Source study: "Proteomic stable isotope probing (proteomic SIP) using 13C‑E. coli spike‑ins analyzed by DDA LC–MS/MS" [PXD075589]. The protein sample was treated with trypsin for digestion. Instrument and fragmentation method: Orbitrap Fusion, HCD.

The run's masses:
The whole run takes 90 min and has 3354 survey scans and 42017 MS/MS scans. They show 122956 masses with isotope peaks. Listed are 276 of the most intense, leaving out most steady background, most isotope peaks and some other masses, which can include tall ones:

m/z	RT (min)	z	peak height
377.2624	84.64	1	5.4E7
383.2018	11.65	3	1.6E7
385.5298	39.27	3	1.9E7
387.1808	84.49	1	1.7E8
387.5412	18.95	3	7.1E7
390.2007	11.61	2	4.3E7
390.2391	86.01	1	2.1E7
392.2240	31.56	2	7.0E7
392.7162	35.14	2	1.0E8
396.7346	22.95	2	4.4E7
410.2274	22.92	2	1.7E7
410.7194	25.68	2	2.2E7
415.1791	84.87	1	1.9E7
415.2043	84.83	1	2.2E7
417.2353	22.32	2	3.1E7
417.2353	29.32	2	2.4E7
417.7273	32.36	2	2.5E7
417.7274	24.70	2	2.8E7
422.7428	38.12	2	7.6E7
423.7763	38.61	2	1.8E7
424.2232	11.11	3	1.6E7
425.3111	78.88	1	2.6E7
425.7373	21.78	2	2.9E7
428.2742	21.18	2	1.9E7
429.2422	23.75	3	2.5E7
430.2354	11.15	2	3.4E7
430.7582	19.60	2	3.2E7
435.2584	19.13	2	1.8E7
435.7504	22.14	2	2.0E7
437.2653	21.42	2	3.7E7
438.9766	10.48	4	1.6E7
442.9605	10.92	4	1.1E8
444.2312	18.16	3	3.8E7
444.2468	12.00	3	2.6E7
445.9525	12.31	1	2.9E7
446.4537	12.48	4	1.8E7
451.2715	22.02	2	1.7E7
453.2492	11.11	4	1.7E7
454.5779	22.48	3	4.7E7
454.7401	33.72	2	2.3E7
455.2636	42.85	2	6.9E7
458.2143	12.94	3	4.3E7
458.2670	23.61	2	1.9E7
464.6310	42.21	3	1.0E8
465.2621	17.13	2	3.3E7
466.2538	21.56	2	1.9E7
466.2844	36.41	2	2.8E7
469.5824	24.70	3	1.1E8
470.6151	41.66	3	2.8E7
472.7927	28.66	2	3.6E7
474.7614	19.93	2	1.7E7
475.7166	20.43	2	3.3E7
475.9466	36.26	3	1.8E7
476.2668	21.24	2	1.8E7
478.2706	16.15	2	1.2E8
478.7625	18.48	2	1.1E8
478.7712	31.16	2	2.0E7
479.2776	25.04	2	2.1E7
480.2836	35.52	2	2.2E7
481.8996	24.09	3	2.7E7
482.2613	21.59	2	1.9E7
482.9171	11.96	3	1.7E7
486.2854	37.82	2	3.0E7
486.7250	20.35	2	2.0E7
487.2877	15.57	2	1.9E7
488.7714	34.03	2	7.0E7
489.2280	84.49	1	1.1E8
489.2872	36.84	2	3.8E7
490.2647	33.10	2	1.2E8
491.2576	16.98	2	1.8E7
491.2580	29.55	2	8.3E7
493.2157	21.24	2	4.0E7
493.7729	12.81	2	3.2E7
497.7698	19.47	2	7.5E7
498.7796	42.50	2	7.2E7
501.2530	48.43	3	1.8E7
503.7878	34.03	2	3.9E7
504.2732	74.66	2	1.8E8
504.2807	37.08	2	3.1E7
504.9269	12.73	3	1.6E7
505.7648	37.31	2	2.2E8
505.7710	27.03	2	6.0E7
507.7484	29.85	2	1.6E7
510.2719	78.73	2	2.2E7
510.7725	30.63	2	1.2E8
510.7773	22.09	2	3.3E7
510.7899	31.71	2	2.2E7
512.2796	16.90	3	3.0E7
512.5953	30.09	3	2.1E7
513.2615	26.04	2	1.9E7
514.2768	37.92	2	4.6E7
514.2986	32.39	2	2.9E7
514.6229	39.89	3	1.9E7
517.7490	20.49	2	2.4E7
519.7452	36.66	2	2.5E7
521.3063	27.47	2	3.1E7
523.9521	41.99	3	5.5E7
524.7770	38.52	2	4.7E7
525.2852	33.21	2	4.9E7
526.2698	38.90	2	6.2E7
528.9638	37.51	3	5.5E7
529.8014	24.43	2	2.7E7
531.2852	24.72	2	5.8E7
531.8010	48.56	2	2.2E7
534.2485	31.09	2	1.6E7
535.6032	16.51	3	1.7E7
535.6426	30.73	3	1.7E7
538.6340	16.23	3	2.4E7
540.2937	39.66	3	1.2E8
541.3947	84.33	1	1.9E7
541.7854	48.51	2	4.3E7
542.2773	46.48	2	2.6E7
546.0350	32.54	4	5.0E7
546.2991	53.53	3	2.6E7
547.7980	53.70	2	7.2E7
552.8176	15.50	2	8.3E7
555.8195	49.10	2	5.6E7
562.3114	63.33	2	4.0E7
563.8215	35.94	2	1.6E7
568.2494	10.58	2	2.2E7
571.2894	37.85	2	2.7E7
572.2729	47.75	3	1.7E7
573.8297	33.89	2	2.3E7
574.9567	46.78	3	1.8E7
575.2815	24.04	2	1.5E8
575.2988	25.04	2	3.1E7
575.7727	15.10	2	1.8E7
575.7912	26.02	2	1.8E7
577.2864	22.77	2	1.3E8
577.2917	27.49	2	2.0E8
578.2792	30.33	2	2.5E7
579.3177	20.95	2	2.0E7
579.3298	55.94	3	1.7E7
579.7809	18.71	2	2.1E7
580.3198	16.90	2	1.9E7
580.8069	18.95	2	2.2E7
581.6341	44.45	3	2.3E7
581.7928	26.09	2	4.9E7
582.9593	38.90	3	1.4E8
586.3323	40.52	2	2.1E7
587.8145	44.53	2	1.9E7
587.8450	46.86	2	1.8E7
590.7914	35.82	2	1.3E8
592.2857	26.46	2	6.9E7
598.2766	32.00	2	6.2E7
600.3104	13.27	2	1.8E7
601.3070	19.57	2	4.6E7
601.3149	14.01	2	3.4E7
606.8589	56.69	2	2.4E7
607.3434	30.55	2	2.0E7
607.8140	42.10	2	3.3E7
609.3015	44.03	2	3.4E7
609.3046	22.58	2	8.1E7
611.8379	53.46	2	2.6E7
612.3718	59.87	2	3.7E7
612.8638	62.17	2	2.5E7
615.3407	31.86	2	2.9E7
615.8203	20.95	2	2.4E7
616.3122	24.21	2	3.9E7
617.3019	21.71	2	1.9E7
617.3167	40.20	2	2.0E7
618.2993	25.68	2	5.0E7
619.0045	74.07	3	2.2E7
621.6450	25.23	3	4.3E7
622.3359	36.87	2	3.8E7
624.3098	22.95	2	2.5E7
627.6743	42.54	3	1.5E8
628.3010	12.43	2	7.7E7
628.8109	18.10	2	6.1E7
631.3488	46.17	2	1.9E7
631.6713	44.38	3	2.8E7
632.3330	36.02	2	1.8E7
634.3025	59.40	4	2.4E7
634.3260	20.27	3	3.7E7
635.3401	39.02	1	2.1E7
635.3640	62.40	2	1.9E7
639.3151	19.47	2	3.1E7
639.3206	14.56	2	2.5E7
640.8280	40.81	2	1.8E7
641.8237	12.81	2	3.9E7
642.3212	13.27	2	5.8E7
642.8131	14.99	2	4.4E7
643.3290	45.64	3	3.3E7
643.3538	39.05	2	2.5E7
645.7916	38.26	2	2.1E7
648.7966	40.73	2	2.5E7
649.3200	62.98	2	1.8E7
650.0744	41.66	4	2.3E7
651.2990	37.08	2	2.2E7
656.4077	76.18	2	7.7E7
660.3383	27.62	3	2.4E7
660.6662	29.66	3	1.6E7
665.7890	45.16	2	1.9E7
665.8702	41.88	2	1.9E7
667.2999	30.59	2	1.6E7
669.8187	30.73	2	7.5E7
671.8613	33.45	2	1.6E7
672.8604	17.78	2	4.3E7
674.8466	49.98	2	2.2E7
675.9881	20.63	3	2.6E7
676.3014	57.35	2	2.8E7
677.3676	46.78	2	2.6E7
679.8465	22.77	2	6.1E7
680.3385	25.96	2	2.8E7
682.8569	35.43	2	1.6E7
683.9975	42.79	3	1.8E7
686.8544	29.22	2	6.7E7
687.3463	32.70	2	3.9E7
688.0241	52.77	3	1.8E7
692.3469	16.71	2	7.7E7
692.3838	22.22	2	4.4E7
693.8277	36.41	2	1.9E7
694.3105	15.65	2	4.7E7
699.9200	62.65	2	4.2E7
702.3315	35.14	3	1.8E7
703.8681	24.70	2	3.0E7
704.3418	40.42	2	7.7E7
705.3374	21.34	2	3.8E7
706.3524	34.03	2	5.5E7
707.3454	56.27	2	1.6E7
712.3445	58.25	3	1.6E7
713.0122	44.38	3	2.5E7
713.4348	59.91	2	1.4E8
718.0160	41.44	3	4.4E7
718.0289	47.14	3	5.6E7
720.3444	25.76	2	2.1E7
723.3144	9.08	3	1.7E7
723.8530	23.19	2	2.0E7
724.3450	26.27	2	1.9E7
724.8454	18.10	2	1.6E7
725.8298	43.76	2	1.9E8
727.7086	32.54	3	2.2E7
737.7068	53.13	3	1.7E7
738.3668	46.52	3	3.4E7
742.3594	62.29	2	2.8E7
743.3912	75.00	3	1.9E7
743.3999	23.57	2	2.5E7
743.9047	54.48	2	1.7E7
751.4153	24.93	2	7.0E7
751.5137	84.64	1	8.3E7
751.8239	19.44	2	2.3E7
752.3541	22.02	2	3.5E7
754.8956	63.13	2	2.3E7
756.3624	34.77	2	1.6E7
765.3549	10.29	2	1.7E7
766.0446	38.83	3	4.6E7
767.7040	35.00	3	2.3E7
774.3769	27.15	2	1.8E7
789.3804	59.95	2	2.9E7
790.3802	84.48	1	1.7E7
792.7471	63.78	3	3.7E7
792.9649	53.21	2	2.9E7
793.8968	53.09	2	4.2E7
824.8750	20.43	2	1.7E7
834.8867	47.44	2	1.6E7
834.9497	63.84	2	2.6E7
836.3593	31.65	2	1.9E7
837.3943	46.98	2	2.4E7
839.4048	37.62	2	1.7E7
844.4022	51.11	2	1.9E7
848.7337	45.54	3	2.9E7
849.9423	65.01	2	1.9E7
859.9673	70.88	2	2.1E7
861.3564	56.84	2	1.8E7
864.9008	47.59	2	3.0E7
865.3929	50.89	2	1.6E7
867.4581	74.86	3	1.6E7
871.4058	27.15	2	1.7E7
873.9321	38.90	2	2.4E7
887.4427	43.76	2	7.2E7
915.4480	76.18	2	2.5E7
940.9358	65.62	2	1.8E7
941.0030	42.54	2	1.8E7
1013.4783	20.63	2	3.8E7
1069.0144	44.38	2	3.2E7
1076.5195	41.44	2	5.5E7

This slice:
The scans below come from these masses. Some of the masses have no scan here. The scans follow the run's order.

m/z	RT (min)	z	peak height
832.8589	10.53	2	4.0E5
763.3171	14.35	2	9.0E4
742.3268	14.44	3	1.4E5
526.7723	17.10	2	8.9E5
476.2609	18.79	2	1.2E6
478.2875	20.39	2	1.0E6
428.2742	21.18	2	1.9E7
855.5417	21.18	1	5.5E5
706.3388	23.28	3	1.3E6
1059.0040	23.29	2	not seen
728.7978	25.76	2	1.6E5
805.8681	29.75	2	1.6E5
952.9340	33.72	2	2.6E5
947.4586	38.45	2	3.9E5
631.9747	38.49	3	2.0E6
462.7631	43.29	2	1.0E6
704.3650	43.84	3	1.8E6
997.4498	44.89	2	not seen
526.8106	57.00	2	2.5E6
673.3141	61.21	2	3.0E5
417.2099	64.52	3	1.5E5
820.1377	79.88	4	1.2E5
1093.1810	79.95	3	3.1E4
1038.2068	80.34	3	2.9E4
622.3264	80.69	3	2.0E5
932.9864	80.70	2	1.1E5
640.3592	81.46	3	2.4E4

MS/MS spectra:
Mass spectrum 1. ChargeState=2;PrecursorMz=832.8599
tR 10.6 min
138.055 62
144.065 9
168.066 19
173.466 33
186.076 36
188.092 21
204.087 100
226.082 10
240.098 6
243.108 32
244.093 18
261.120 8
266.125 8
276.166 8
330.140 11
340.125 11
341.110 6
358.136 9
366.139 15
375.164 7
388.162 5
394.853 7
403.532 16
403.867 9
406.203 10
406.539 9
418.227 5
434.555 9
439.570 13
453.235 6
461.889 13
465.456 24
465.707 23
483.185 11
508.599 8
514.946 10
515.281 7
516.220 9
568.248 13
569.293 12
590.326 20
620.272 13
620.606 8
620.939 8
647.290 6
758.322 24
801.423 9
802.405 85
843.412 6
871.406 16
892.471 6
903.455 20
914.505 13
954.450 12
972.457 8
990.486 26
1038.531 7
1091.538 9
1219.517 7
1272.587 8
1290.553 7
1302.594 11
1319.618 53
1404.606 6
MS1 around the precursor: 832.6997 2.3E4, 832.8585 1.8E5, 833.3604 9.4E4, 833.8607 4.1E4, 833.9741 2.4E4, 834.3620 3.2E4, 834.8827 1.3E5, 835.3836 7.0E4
Peptide: YSHQGGQITC[Carbamidomethyl]SANQN, probable, 90%
Assignments: y2 = 261.120, y3 = 375.164, b3 = 388.162, b4 = 516.220, b7 = 758.322, b8 = 871.406, b9 = 972.457, b11 = 1219.517, b12 = 1290.553, b13 = 1404.606, y2-H2O = 243.108, y2-NH3 = 244.093, y3-NH3 = 358.136, b9-H2O = 954.450, a8 = 843.412

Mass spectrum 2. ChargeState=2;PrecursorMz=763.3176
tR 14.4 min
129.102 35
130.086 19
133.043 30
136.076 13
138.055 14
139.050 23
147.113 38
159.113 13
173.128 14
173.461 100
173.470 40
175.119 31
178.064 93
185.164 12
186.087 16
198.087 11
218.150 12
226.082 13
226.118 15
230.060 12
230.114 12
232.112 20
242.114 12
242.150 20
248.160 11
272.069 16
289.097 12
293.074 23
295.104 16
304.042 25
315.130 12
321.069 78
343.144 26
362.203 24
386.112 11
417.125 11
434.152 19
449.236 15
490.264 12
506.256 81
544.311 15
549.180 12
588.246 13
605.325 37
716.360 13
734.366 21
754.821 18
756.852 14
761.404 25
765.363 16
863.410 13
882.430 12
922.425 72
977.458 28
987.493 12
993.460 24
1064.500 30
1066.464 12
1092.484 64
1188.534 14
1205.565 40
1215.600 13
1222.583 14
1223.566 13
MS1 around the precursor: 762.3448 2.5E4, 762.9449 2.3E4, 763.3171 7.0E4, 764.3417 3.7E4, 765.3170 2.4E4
Peptide: C[Carbamidomethyl]C[Carbamidomethyl]LDNEEVGSNTK, secure, 99%
Assignments: y1 = 147.113, y2 = 248.160, y3 = 362.203, y4 = 449.236, y5 = 506.256, y6 = 605.325, y7 = 734.366, y8 = 863.410, y9 = 977.458, y10 = 1092.484, y11 = 1205.565, b2 = 321.069, b3 = 434.152, b4 = 549.180, y1-H2O = 129.102, y1-NH3 = 130.086, y7-H2O = 716.360, y11-NH3 = 1188.534, a1 = 133.043, a2 = 293.074

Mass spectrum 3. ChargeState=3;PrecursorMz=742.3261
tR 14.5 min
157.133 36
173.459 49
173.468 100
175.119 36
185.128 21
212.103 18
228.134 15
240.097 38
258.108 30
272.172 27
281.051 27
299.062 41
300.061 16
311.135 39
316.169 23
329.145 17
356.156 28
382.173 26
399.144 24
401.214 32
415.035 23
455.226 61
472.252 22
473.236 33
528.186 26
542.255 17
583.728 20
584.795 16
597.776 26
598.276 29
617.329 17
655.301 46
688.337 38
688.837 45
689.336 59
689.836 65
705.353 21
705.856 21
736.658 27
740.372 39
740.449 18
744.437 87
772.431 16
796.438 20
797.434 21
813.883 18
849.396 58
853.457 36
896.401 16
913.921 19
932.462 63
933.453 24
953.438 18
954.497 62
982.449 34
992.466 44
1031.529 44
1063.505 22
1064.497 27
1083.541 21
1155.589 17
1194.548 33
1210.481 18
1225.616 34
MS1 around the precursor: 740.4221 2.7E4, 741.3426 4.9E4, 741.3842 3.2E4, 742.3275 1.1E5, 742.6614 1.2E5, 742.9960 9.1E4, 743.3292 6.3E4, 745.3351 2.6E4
Peptide: TC[Carbamidomethyl]HEAGC[Carbamidomethyl]PSGHVC[Carbamidomethyl]EIQAGVR, secure, 99%
Assignments: y1 = 175.119, y7 = 772.431, y8 = 932.462, y9 = 1031.529, y10++ = 584.795, y11 = 1225.616, y13++ = 705.353, y15++ = 813.883, y16++ = 849.396, y17++ = 913.921, y18++ = 982.449, y18+++ = 655.301, b3 = 399.144, b4 = 528.186, prec-NH3+++ = 736.658, int AGV = 228.134, int EAG-H2O = 240.097, int EAG = 258.108, y13++ iso1 = 705.856

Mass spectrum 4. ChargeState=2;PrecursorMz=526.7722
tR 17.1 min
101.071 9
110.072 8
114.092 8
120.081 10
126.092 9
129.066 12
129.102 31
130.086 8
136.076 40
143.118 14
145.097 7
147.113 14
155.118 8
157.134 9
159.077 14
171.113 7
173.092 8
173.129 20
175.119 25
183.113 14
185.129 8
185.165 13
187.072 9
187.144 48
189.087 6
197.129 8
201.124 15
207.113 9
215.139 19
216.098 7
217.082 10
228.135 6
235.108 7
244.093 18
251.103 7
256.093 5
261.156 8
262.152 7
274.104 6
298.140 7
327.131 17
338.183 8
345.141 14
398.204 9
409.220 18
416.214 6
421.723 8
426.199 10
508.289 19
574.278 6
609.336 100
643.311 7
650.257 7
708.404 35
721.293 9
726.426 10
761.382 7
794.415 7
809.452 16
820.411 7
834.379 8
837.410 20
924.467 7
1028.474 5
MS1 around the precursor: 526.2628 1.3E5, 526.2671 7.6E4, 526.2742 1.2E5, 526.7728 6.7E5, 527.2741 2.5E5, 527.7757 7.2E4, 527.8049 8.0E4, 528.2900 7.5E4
Peptide: AGDTVTVAYR, secure, 99%
Assignments: y1 = 175.119, y2 = 338.183, y3 = 409.220, y4 = 508.289, y5 = 609.336, y6 = 708.404, y7 = 809.452, b2 = 129.066, b3 = 244.093, b4 = 345.141, b4-H2O = 327.131, b5-H2O = 426.199, a2 = 101.071, a3 = 216.098, int VA-CO = 143.118, int VA = 171.113, int TV-CO = 173.129, int TV-H2O = 183.113, int DT-CO = 189.087, int TV = 201.124, int AY-CO = 207.113, int DT = 217.082, int AY = 235.108, int GDT-H2O = 256.093, int GDT = 274.104, immonium Y = 136.076

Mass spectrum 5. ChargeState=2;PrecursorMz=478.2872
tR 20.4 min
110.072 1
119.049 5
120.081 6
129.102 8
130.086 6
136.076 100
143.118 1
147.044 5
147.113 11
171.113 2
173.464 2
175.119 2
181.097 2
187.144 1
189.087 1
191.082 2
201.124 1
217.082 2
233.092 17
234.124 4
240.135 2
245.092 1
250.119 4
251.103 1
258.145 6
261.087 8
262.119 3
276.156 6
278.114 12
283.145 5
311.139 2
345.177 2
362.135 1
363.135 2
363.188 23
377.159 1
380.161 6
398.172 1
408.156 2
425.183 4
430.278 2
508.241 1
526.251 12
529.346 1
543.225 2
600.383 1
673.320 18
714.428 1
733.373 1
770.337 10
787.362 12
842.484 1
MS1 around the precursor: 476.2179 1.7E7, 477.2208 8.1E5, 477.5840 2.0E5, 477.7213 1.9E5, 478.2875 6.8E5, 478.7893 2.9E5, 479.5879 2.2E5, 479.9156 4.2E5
Peptide: LGANAVVGVR, probable, 90%
Assignments: y1 = 175.119, y4 = 430.278, y5 = 529.346, y6 = 600.383, y7 = 714.428, y9 = 842.484, b2 = 171.113, a2 = 143.118

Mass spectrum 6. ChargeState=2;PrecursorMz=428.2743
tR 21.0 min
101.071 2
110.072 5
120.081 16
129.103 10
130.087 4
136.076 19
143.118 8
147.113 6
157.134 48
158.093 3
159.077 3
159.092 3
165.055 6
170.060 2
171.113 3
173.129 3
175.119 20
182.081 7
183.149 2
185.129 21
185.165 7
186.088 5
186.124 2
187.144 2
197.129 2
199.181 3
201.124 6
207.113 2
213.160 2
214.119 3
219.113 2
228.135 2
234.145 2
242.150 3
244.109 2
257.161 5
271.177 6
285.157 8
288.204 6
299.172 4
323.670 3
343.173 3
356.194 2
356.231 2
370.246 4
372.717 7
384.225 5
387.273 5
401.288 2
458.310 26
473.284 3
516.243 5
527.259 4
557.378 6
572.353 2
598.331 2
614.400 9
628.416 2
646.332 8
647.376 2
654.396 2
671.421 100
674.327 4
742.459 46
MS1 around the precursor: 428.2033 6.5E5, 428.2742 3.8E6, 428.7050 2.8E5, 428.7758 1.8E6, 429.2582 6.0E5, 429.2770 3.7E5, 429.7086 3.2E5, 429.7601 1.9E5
Peptide: LAGGVAVIR, secure, 99%
Assignments: y1 = 175.119, y2 = 288.204, y3 = 387.273, y4 = 458.310, y5 = 557.378, y6 = 614.400, y7 = 671.421, y8 = 742.459, b2 = 185.129, b3 = 242.150, b4 = 299.172, y1-NH3 = 158.093, y2-NH3 = 271.177, y3-NH3 = 370.246, y7-NH3 = 654.396, a2 = 157.134, int VA-CO = 143.118, int VA = 171.113, int VI-CO = 185.165, int AGG = 186.088, int VI = 213.160, int GGV = 214.119, int GVA = 228.135, int AGGV = 285.157

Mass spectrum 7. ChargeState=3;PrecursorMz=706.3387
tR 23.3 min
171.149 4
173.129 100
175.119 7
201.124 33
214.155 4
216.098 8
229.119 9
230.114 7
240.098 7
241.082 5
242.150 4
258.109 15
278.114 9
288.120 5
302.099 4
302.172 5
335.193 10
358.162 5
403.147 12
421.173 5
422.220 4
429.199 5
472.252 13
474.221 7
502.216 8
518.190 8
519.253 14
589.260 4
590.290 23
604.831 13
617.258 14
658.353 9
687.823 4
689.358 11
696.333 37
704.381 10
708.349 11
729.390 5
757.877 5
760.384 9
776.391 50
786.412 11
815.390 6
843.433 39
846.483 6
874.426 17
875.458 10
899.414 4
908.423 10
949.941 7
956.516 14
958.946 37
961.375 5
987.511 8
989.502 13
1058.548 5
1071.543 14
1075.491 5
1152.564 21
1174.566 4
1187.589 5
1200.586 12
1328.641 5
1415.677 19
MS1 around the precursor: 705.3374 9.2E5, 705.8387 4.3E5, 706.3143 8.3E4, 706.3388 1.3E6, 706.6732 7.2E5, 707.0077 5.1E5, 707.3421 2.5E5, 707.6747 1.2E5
Peptide: TVTGEDVSQEN[Deamidated]LGGASVHSTK, secure, 99%
Assignments: y3 = 335.193, y4 = 472.252, y6 = 658.353, y7 = 729.390, y8 = 786.412, y9 = 843.433, y9++ = 422.220, y10 = 956.516, y11 = 1071.543, y12 = 1200.586, y13 = 1328.641, y14 = 1415.677, y14++ = 708.349, y15++ = 757.877, y16++ = 815.390, y18++ = 908.423, y19++ = 958.946, b2 = 201.124, b3 = 302.172, y19-H2O++ = 949.941, b9-H2O = 899.414, a2 = 173.129, int SQ = 216.098, int N[Deamidated]L = 229.119, int QE-CO = 230.114, int QE-H2O = 240.098, int QE = 258.109, int TGE = 288.120, int GED = 302.099, int EN[Deamidated]L = 358.162, int TGED = 403.147

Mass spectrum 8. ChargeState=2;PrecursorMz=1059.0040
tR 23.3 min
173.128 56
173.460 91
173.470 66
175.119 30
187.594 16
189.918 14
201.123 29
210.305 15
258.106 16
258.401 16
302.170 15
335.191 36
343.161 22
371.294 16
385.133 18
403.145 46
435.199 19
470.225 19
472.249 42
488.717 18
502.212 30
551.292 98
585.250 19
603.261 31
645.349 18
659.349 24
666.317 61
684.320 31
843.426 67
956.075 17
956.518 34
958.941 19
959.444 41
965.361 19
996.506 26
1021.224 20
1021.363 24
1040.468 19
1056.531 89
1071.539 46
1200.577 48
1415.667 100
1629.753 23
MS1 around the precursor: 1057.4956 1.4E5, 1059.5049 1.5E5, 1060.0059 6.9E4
The same neutral mass as scan 7, at another charge and at about the same time. The peaks in common include scan 7's y3, y4, y9, y10, y11, y12, y14 and y19++.
Peptide: TVTGEDVSQEN[Deamidated]LGGASVHSTK, secure, 99%
Assignments: y3 = 335.191, y4 = 472.249, y9 = 843.426, y10 = 956.518, y11 = 1071.539, y12 = 1200.577, y14 = 1415.667, y16 = 1629.753, y19++ = 958.941, b2 = 201.123, b3 = 302.170, b6 = 603.261, b5-H2O = 470.225, b6-H2O = 585.250, b7-H2O = 684.320, a2 = 173.128, int QE = 258.106, int N[Deamidated]LGG = 343.161, int TGED = 403.145, y19++ iso1 = 959.444

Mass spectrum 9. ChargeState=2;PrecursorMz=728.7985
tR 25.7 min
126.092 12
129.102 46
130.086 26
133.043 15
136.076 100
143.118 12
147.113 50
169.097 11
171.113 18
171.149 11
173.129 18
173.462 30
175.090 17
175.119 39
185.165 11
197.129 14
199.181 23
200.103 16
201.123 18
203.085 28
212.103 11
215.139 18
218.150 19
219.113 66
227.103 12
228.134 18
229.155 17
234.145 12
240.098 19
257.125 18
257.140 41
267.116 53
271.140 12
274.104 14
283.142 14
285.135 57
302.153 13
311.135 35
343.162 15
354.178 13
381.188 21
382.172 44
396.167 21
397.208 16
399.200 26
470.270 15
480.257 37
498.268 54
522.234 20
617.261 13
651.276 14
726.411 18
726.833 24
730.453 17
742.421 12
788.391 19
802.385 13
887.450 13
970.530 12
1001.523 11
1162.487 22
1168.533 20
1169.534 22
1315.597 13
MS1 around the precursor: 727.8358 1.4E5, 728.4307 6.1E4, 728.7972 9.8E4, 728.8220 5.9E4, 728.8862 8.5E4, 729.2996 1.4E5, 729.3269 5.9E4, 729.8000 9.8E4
Peptide: YMMDNNYQYSK, secure, 99%
Assignments: y1 = 147.113, y2 = 234.145, y3 = 397.208, y9 = 1162.487, y1-H2O = 129.102, y1-NH3 = 130.086, a2 = 267.116, immonium Y = 136.076

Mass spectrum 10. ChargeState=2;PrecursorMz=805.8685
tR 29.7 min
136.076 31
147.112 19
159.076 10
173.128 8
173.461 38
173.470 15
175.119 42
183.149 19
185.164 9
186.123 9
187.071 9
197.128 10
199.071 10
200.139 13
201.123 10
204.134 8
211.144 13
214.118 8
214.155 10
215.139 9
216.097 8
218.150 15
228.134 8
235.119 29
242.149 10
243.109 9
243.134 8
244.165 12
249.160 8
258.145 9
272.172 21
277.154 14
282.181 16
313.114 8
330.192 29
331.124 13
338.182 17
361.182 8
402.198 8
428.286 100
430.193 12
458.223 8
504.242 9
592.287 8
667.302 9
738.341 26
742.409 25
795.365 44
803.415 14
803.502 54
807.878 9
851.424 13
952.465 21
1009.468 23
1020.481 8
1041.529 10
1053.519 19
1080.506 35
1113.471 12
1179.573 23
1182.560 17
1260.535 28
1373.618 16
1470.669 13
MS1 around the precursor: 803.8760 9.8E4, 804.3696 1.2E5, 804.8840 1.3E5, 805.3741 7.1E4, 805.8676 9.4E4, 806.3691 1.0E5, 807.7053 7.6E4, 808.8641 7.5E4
Peptide: GENQETTIAYDVDR, secure, 99%
Assignments: y1 = 175.119, y4 = 504.242, y5 = 667.302, y6 = 738.341, y7 = 851.424, y8 = 952.465, y9 = 1053.519, y10 = 1182.560, b2 = 187.071, a2 = 159.076, immonium Y = 136.076

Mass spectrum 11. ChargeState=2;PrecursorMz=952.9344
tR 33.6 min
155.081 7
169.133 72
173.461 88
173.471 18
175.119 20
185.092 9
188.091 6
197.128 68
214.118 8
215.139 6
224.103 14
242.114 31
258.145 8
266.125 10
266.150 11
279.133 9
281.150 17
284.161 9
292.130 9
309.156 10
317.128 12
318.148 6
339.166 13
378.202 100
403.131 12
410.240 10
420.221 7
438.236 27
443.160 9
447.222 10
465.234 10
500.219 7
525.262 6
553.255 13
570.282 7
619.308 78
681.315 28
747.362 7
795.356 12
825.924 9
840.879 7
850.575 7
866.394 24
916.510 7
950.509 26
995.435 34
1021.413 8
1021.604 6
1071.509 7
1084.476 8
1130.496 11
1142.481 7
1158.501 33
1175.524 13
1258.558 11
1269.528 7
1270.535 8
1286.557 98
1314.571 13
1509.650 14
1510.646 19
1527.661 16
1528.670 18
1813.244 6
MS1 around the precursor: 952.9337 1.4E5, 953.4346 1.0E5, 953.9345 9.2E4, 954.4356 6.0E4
Peptide: GVC[Carbamidomethyl]VHQNAEYQPGSPVY, secure, 99%
Assignments: y2 = 281.150, y3 = 378.202, y4 = 465.234, y6 = 619.308, y7 = 747.362, b3 = 317.128, b5 = 553.255, b6 = 681.315, b7 = 795.356, b8 = 866.394, b9 = 995.435, b10 = 1158.501, b11 = 1286.557, b14 = 1527.661, y4-H2O = 447.222, b11-NH3 = 1269.528, b14-H2O = 1509.650, b14-NH3 = 1510.646, a5 = 525.262, a11 = 1258.558, int PG = 155.081, int PV-CO = 169.133, int SP = 185.092, int PV = 197.128, int PGS-H2O = 224.103, int PGS = 242.114, int HQ = 266.125, int SPV-H2O = 266.150, int SPV = 284.161, int YQ = 292.130, int PGSP = 339.166, int PGSPV = 438.236, b11-NH3 iso1 = 1270.535, b14 iso1 = 1528.670

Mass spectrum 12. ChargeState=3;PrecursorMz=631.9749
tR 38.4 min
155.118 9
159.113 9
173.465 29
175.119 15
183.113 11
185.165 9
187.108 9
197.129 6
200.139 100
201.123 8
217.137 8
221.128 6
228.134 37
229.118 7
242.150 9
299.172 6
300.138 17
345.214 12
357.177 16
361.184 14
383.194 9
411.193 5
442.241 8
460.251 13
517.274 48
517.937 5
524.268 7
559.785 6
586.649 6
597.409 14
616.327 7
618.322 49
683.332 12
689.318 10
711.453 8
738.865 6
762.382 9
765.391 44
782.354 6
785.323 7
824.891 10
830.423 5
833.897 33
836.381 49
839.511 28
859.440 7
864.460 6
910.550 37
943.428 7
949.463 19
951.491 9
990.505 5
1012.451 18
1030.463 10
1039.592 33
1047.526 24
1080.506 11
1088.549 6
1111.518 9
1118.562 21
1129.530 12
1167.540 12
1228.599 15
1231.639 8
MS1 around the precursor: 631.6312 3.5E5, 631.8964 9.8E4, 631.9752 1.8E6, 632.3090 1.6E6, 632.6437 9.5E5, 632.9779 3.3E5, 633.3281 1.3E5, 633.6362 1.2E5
Peptide: NIATEHGGYSVFTGVGER, secure, 99%
Assignments: y1 = 175.119, y3 = 361.184, y4 = 460.251, y5 = 517.274, y6 = 618.322, y7 = 765.391, y7++ = 383.194, y8 = 864.460, y9 = 951.491, y12 = 1228.599, y13++ = 683.332, y16++ = 833.897, b2 = 228.134, b3 = 299.172, b9 = 943.428, b10 = 1030.463, b11 = 1129.530, y4-H2O = 442.241, y16-H2O++ = 824.891, b10-H2O = 1012.451, b11-H2O = 1111.518, a2 = 200.139, int SV-CO = 159.113, int SV = 187.108

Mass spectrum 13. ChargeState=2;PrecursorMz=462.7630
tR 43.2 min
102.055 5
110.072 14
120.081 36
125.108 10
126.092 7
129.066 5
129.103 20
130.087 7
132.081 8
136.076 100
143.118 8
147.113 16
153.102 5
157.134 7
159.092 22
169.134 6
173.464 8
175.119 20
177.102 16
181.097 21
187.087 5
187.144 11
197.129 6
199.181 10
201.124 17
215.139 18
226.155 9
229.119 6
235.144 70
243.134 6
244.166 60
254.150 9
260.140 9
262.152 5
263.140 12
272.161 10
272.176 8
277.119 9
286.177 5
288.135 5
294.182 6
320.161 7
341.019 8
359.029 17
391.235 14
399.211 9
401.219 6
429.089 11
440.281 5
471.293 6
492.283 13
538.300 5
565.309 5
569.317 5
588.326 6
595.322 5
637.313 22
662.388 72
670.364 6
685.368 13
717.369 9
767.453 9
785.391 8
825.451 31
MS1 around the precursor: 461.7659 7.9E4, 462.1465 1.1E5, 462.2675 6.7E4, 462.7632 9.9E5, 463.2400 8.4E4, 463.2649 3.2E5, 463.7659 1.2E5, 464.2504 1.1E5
Peptide: VYGITFPK, secure, 99%
Assignments: y1 = 147.113, y2 = 244.166, y3 = 391.235, y4 = 492.283, y6 = 662.388, y7 = 825.451, b2 = 263.140, b3 = 320.161, y1-H2O = 129.103, y1-NH3 = 130.087, y2-H2O = 226.155, y5-H2O++ = 294.182, a2 = 235.144, int IT-CO = 187.144, int IT-H2O = 197.129, int IT = 215.139, int GIT-H2O = 254.150, int GIT = 272.161, immonium F = 120.081, immonium Y = 136.076

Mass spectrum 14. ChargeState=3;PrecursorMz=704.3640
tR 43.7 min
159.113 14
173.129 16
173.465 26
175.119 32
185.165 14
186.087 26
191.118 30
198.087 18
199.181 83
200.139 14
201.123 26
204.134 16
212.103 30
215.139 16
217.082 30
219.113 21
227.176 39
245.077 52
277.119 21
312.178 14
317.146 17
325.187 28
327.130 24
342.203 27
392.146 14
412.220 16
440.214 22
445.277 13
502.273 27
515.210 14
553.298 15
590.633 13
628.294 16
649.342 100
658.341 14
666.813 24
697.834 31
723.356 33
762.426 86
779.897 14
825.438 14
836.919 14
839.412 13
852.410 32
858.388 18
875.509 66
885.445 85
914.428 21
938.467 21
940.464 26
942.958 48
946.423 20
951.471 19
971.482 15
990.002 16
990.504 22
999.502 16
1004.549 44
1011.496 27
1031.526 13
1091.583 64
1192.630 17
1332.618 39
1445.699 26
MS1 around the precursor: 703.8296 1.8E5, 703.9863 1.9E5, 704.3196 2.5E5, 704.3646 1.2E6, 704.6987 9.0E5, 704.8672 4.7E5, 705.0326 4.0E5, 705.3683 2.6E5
Peptide: ILDPNIIGEDHYNTAQAVK, secure, 99%
Assignments: y3++ = 159.113, y4 = 445.277, y9 = 1031.526, y12 = 1332.618, y12++ = 666.813, y13 = 1445.699, y13++ = 723.356, y14++ = 779.897, y15++ = 836.919, y16++ = 885.445, y16+++ = 590.633, y17++ = 942.958, y18++ = 999.502, b2 = 227.176, b3 = 342.203, b5 = 553.298, y18-H2O++ = 990.504, a2 = 199.181, int PNI = 325.187, int DPN = 327.130, int LDPN = 440.214

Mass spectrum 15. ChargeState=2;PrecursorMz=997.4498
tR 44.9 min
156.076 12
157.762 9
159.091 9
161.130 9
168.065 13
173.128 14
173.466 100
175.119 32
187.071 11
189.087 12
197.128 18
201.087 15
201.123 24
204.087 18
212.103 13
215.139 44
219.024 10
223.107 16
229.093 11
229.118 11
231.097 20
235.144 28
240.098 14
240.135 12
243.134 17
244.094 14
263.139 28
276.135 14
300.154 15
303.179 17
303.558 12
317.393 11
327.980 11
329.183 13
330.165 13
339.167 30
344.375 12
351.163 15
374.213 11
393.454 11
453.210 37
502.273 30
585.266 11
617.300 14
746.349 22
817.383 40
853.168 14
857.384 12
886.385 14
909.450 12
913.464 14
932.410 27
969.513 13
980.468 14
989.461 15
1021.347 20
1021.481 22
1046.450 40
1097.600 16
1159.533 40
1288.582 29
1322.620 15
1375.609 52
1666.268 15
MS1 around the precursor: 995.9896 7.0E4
Peptide: unidentified

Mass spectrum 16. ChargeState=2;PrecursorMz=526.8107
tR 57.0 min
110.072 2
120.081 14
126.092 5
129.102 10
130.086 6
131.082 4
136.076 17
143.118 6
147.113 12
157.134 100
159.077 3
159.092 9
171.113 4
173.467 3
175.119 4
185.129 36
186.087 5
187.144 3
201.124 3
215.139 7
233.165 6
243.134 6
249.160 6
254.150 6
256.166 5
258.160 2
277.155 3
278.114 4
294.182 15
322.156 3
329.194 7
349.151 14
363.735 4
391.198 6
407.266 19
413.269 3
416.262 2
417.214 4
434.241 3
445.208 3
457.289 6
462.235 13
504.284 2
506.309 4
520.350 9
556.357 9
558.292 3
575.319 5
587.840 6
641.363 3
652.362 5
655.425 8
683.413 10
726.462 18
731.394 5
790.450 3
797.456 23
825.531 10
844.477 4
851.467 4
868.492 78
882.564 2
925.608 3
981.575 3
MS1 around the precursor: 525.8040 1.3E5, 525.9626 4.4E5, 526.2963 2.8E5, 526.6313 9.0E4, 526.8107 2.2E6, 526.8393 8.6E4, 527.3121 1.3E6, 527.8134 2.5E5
Peptide: ALANYILFK, secure, 99%
Assignments: y1 = 147.113, y2 = 294.182, y3 = 407.266, y4 = 520.350, y5 = 683.413, y6 = 797.456, y7 = 868.492, y8 = 981.575, b2 = 185.129, b3 = 256.166, y1-H2O = 129.102, y1-NH3 = 130.086, y2-NH3 = 277.155, y7-NH3 = 851.467, a2 = 157.134, int AN = 186.087, int NY = 278.114, int ANY = 349.151, int NYI = 391.198, int LANY = 462.235, int NYIL = 504.284, immonium F = 120.081, immonium Y = 136.076

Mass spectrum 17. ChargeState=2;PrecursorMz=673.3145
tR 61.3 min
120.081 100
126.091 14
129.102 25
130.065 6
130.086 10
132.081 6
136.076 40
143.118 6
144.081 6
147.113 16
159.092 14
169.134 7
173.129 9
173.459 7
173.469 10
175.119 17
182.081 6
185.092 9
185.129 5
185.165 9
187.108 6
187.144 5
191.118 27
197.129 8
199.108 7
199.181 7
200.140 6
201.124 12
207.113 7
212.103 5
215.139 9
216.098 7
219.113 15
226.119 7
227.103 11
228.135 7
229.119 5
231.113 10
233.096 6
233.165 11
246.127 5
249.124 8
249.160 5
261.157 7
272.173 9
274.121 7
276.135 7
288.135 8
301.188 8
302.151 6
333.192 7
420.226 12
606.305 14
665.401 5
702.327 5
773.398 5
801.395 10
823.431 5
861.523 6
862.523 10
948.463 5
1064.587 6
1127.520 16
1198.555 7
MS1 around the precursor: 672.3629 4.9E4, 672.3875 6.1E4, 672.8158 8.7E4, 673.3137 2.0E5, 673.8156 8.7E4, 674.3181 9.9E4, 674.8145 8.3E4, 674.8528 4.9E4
Peptide: FAGSDYVWSWK, secure, 99%
Assignments: y1 = 147.113, y2 = 333.192, y3 = 420.226, y4 = 606.305, y9 = 1127.520, y10 = 1198.555, b2 = 219.113, b3 = 276.135, y1-H2O = 129.102, y1-NH3 = 130.086, a2 = 191.118, int AGS = 216.098, int WS = 274.121, immonium F = 120.081, immonium Y = 136.076, immonium W = 159.092

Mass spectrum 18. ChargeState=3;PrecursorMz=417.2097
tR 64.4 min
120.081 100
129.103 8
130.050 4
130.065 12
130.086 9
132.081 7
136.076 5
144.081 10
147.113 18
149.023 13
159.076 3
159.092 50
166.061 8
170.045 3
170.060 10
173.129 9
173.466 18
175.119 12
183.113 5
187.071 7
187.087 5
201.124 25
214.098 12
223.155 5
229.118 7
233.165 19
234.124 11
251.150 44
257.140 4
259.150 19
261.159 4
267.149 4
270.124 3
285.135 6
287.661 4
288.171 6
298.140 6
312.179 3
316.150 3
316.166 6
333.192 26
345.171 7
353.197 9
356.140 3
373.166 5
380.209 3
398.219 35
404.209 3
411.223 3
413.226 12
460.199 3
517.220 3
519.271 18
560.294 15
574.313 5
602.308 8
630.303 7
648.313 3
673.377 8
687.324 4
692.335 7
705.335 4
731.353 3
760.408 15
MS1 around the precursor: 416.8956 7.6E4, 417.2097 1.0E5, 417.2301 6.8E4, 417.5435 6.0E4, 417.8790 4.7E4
Peptide: LHFFGEWWK, secure, 99%
Assignments: y1 = 147.113, y2 = 333.192, y3 = 519.271, y4 = 648.313, y5 = 705.335, b2 = 251.150, b3 = 398.219, b5 = 602.308, b6 = 731.353, y1-H2O = 129.103, y1-NH3 = 130.086, y2-NH3 = 316.166, y4-H2O = 630.303, y4-NH3++ = 316.150, y5-H2O = 687.324, b3-H2O = 380.209, a2 = 223.155, a5 = 574.313, int GE-CO = 159.076, int GE = 187.071, int HF-CO = 257.140, int HF = 285.135, int WW-CO = 345.171, int WW = 373.166, immonium F = 120.081, immonium W = 159.092

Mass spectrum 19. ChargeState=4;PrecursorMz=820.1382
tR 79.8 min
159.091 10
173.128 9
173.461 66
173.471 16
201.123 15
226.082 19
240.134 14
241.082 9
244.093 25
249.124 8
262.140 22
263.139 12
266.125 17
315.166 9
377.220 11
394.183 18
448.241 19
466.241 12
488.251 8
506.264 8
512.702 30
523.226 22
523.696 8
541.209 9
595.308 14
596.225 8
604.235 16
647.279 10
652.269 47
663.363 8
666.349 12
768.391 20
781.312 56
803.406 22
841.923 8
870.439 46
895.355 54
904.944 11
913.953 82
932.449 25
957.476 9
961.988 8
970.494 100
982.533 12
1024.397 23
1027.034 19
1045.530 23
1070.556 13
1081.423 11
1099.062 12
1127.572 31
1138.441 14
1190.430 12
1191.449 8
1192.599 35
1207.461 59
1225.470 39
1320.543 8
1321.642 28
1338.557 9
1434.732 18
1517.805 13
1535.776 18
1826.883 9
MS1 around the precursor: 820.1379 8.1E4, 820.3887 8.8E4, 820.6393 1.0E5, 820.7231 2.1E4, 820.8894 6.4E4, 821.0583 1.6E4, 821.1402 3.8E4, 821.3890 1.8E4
Peptide: HQQEEENEGGSILSGFTLEFLEHAFSVDK, secure, 99%
Assignments: y2 = 262.140, y4 = 448.241, y5 = 595.308, y6 = 666.349, y7 = 803.406, y8 = 932.449, y9 = 1045.530, y10 = 1192.599, y11 = 1321.642, y12 = 1434.732, y13 = 1535.776, y13++ = 768.391, y14++ = 841.923, y15++ = 870.439, y16 = 1826.883, y16++ = 913.953, y17++ = 970.494, y18++ = 1027.034, y19++ = 1070.556, y20++ = 1099.062, y21++ = 1127.572, b2 = 266.125, b3 = 394.183, b4 = 523.226, b5 = 652.269, b6 = 781.312, b7 = 895.355, b8 = 1024.397, b8++ = 512.702, b9 = 1081.423, b9++ = 541.209, b10 = 1138.441, b11 = 1225.470, b12 = 1338.557, y16-H2O++ = 904.944, y17-NH3++ = 961.988, b11-H2O = 1207.461, b11-H2O++ = 604.235, b12-H2O = 1320.543, int SI-CO = 173.128, int SI = 201.123, int EN-H2O = 226.082, int EN = 244.093, int FT = 249.124, int GGSI = 315.166

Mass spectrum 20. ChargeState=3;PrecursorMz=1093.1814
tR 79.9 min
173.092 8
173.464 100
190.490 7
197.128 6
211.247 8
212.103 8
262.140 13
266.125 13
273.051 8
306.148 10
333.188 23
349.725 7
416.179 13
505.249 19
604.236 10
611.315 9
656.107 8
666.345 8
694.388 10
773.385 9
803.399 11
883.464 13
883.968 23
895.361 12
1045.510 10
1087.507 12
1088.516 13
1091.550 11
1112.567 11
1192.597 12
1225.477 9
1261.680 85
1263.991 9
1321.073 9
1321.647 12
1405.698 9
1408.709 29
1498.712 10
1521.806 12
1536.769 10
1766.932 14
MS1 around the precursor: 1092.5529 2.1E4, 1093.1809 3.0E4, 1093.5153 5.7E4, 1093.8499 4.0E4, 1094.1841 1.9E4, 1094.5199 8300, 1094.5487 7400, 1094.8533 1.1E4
The same neutral mass as scan 19, at another charge and at about the same time. The peaks in common include that scan's b2, b7, b11, y2, y6, y7, y10 and y11.
Peptide: HQQEEENEGGSILSGFTLEFLEHAFSVDK, probable, 90%
Assignments: y2 = 262.140, y6 = 666.345, y7 = 803.399, y10 = 1192.597, y11 = 1321.647, b2 = 266.125, b7 = 895.361, b11 = 1225.477, b11-H2O++ = 604.236, prec-NH3+++ = 1087.507

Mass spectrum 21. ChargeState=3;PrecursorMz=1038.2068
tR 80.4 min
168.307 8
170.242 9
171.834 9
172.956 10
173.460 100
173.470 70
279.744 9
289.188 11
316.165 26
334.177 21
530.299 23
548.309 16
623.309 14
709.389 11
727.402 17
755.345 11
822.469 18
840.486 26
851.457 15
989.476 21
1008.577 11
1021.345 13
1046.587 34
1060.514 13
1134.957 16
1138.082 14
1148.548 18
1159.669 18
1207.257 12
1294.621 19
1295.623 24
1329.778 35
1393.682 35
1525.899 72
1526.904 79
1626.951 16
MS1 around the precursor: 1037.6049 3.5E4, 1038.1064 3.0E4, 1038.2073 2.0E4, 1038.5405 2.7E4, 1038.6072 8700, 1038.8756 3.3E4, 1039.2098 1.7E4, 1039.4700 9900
Peptide: AATPITTALPASPGAAAGTVVFSAEEAIEEAAK, probable, 90%
Assignments: y3 = 289.188, y9 = 989.476, y10 = 1060.514, y12 = 1294.621, y13 = 1393.682, b8 = 727.402, b9 = 840.486, b11 = 1008.577, b8-H2O = 709.389, b9-H2O = 822.469, int VFS-H2O = 316.165, int VFS = 334.177, y12 iso1 = 1295.623

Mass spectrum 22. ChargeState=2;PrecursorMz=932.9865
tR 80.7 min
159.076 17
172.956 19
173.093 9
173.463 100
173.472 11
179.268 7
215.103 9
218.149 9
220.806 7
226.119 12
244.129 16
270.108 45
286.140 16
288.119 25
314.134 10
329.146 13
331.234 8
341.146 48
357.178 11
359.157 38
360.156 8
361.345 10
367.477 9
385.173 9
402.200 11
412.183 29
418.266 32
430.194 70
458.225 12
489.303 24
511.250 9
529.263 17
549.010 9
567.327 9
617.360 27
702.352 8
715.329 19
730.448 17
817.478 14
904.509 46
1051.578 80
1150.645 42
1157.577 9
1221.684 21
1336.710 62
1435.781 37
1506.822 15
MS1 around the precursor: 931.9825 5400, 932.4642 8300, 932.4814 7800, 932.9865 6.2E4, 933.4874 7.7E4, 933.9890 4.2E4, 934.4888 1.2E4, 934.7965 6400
Peptide: DATAAVDAVFSSIQASLAK, secure, 99%
Assignments: y2 = 218.149, y3 = 331.234, y4 = 418.266, y5 = 489.303, y6 = 617.360, y7 = 730.448, y8 = 817.478, y9 = 904.509, y10 = 1051.578, y11 = 1150.645, y12 = 1221.684, y13 = 1336.710, y14 = 1435.781, y15 = 1506.822, b3 = 288.119, b4 = 359.157, b5 = 430.194, b6 = 529.263, b8 = 715.329, b3-H2O = 270.108, b4-H2O = 341.146, b5-H2O = 412.183, b6-H2O = 511.250, a2 = 159.076, a5 = 402.200, int AT = 173.093, int VD = 215.103, int ATA-H2O = 226.119, int ATA = 244.129, int AVD = 286.140, int AAVD = 357.178

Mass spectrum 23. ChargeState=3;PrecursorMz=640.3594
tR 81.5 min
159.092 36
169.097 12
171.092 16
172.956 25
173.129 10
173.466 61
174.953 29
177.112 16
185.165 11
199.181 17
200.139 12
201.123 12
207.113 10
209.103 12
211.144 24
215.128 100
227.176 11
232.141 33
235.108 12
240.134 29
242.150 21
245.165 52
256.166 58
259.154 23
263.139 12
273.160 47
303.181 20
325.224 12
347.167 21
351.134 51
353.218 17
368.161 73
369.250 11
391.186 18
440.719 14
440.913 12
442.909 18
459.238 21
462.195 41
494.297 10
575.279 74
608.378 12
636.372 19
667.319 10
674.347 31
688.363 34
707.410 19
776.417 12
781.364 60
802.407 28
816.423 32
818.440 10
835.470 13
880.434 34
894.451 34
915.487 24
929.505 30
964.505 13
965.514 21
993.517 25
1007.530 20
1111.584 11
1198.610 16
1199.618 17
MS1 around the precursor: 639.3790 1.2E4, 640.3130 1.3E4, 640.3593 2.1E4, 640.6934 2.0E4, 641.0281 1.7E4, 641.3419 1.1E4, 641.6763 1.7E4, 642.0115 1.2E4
Peptide: AAILPAAISFEQAAASFLK, probable, 90%
Assignments: y4 = 494.297, y6 = 636.372, y7 = 707.410, y8 = 835.470, y9 = 964.505, y10 = 1111.584, y11 = 1198.610, b3 = 256.166, b4 = 369.250, b7 = 608.378, y8-NH3 = 818.440, y11 iso1 = 1199.618
Likely co-fragmented peptide: AHPDVFNILLQVLDDGR [z=3] - b2 = 209.103, y2 = 232.141, y3 = 347.167, y4 = 462.195, y5 = 575.279, b6 = 667.319, y6 = 674.347, b7 = 781.364, y7 = 802.407, b8 = 894.451, y8 = 915.487, b9 = 1007.530

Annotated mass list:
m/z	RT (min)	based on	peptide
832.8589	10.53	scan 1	YSHQGGQITC[Carbamidomethyl]SANQN
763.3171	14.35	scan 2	C[Carbamidomethyl]C[Carbamidomethyl]LDNEEVGSNTK
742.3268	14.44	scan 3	TC[Carbamidomethyl]HEAGC[Carbamidomethyl]PSGHVC[Carbamidomethyl]EIQAGVR
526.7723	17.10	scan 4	AGDTVTVAYR
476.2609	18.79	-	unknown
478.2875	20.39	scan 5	LGANAVVGVR
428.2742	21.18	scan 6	LAGGVAVIR
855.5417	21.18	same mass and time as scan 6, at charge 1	LAGGVAVIR
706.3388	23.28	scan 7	TVTGEDVSQEN[Deamidated]LGGASVHSTK
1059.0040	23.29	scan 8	TVTGEDVSQEN[Deamidated]LGGASVHSTK
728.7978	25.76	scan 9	YMMDNNYQYSK
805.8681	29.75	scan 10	GENQETTIAYDVDR
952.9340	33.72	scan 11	GVC[Carbamidomethyl]VHQNAEYQPGSPVY
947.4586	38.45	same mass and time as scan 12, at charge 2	NIATEHGGYSVFTGVGER
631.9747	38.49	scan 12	NIATEHGGYSVFTGVGER
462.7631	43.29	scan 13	VYGITFPK
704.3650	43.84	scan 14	ILDPNIIGEDHYNTAQAVK
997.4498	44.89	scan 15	unknown
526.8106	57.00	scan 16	ALANYILFK
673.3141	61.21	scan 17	FAGSDYVWSWK
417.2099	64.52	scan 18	LHFFGEWWK
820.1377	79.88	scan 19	HQQEEENEGGSILSGFTLEFLEHAFSVDK
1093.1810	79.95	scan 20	HQQEEENEGGSILSGFTLEFLEHAFSVDK
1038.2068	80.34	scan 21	AATPITTALPASPGAAAGTVVFSAEEAIEEAAK
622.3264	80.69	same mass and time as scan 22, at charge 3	DATAAVDAVFSSIQASLAK
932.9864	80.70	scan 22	DATAAVDAVFSSIQASLAK
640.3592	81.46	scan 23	AAILPAAISFEQAAASFLK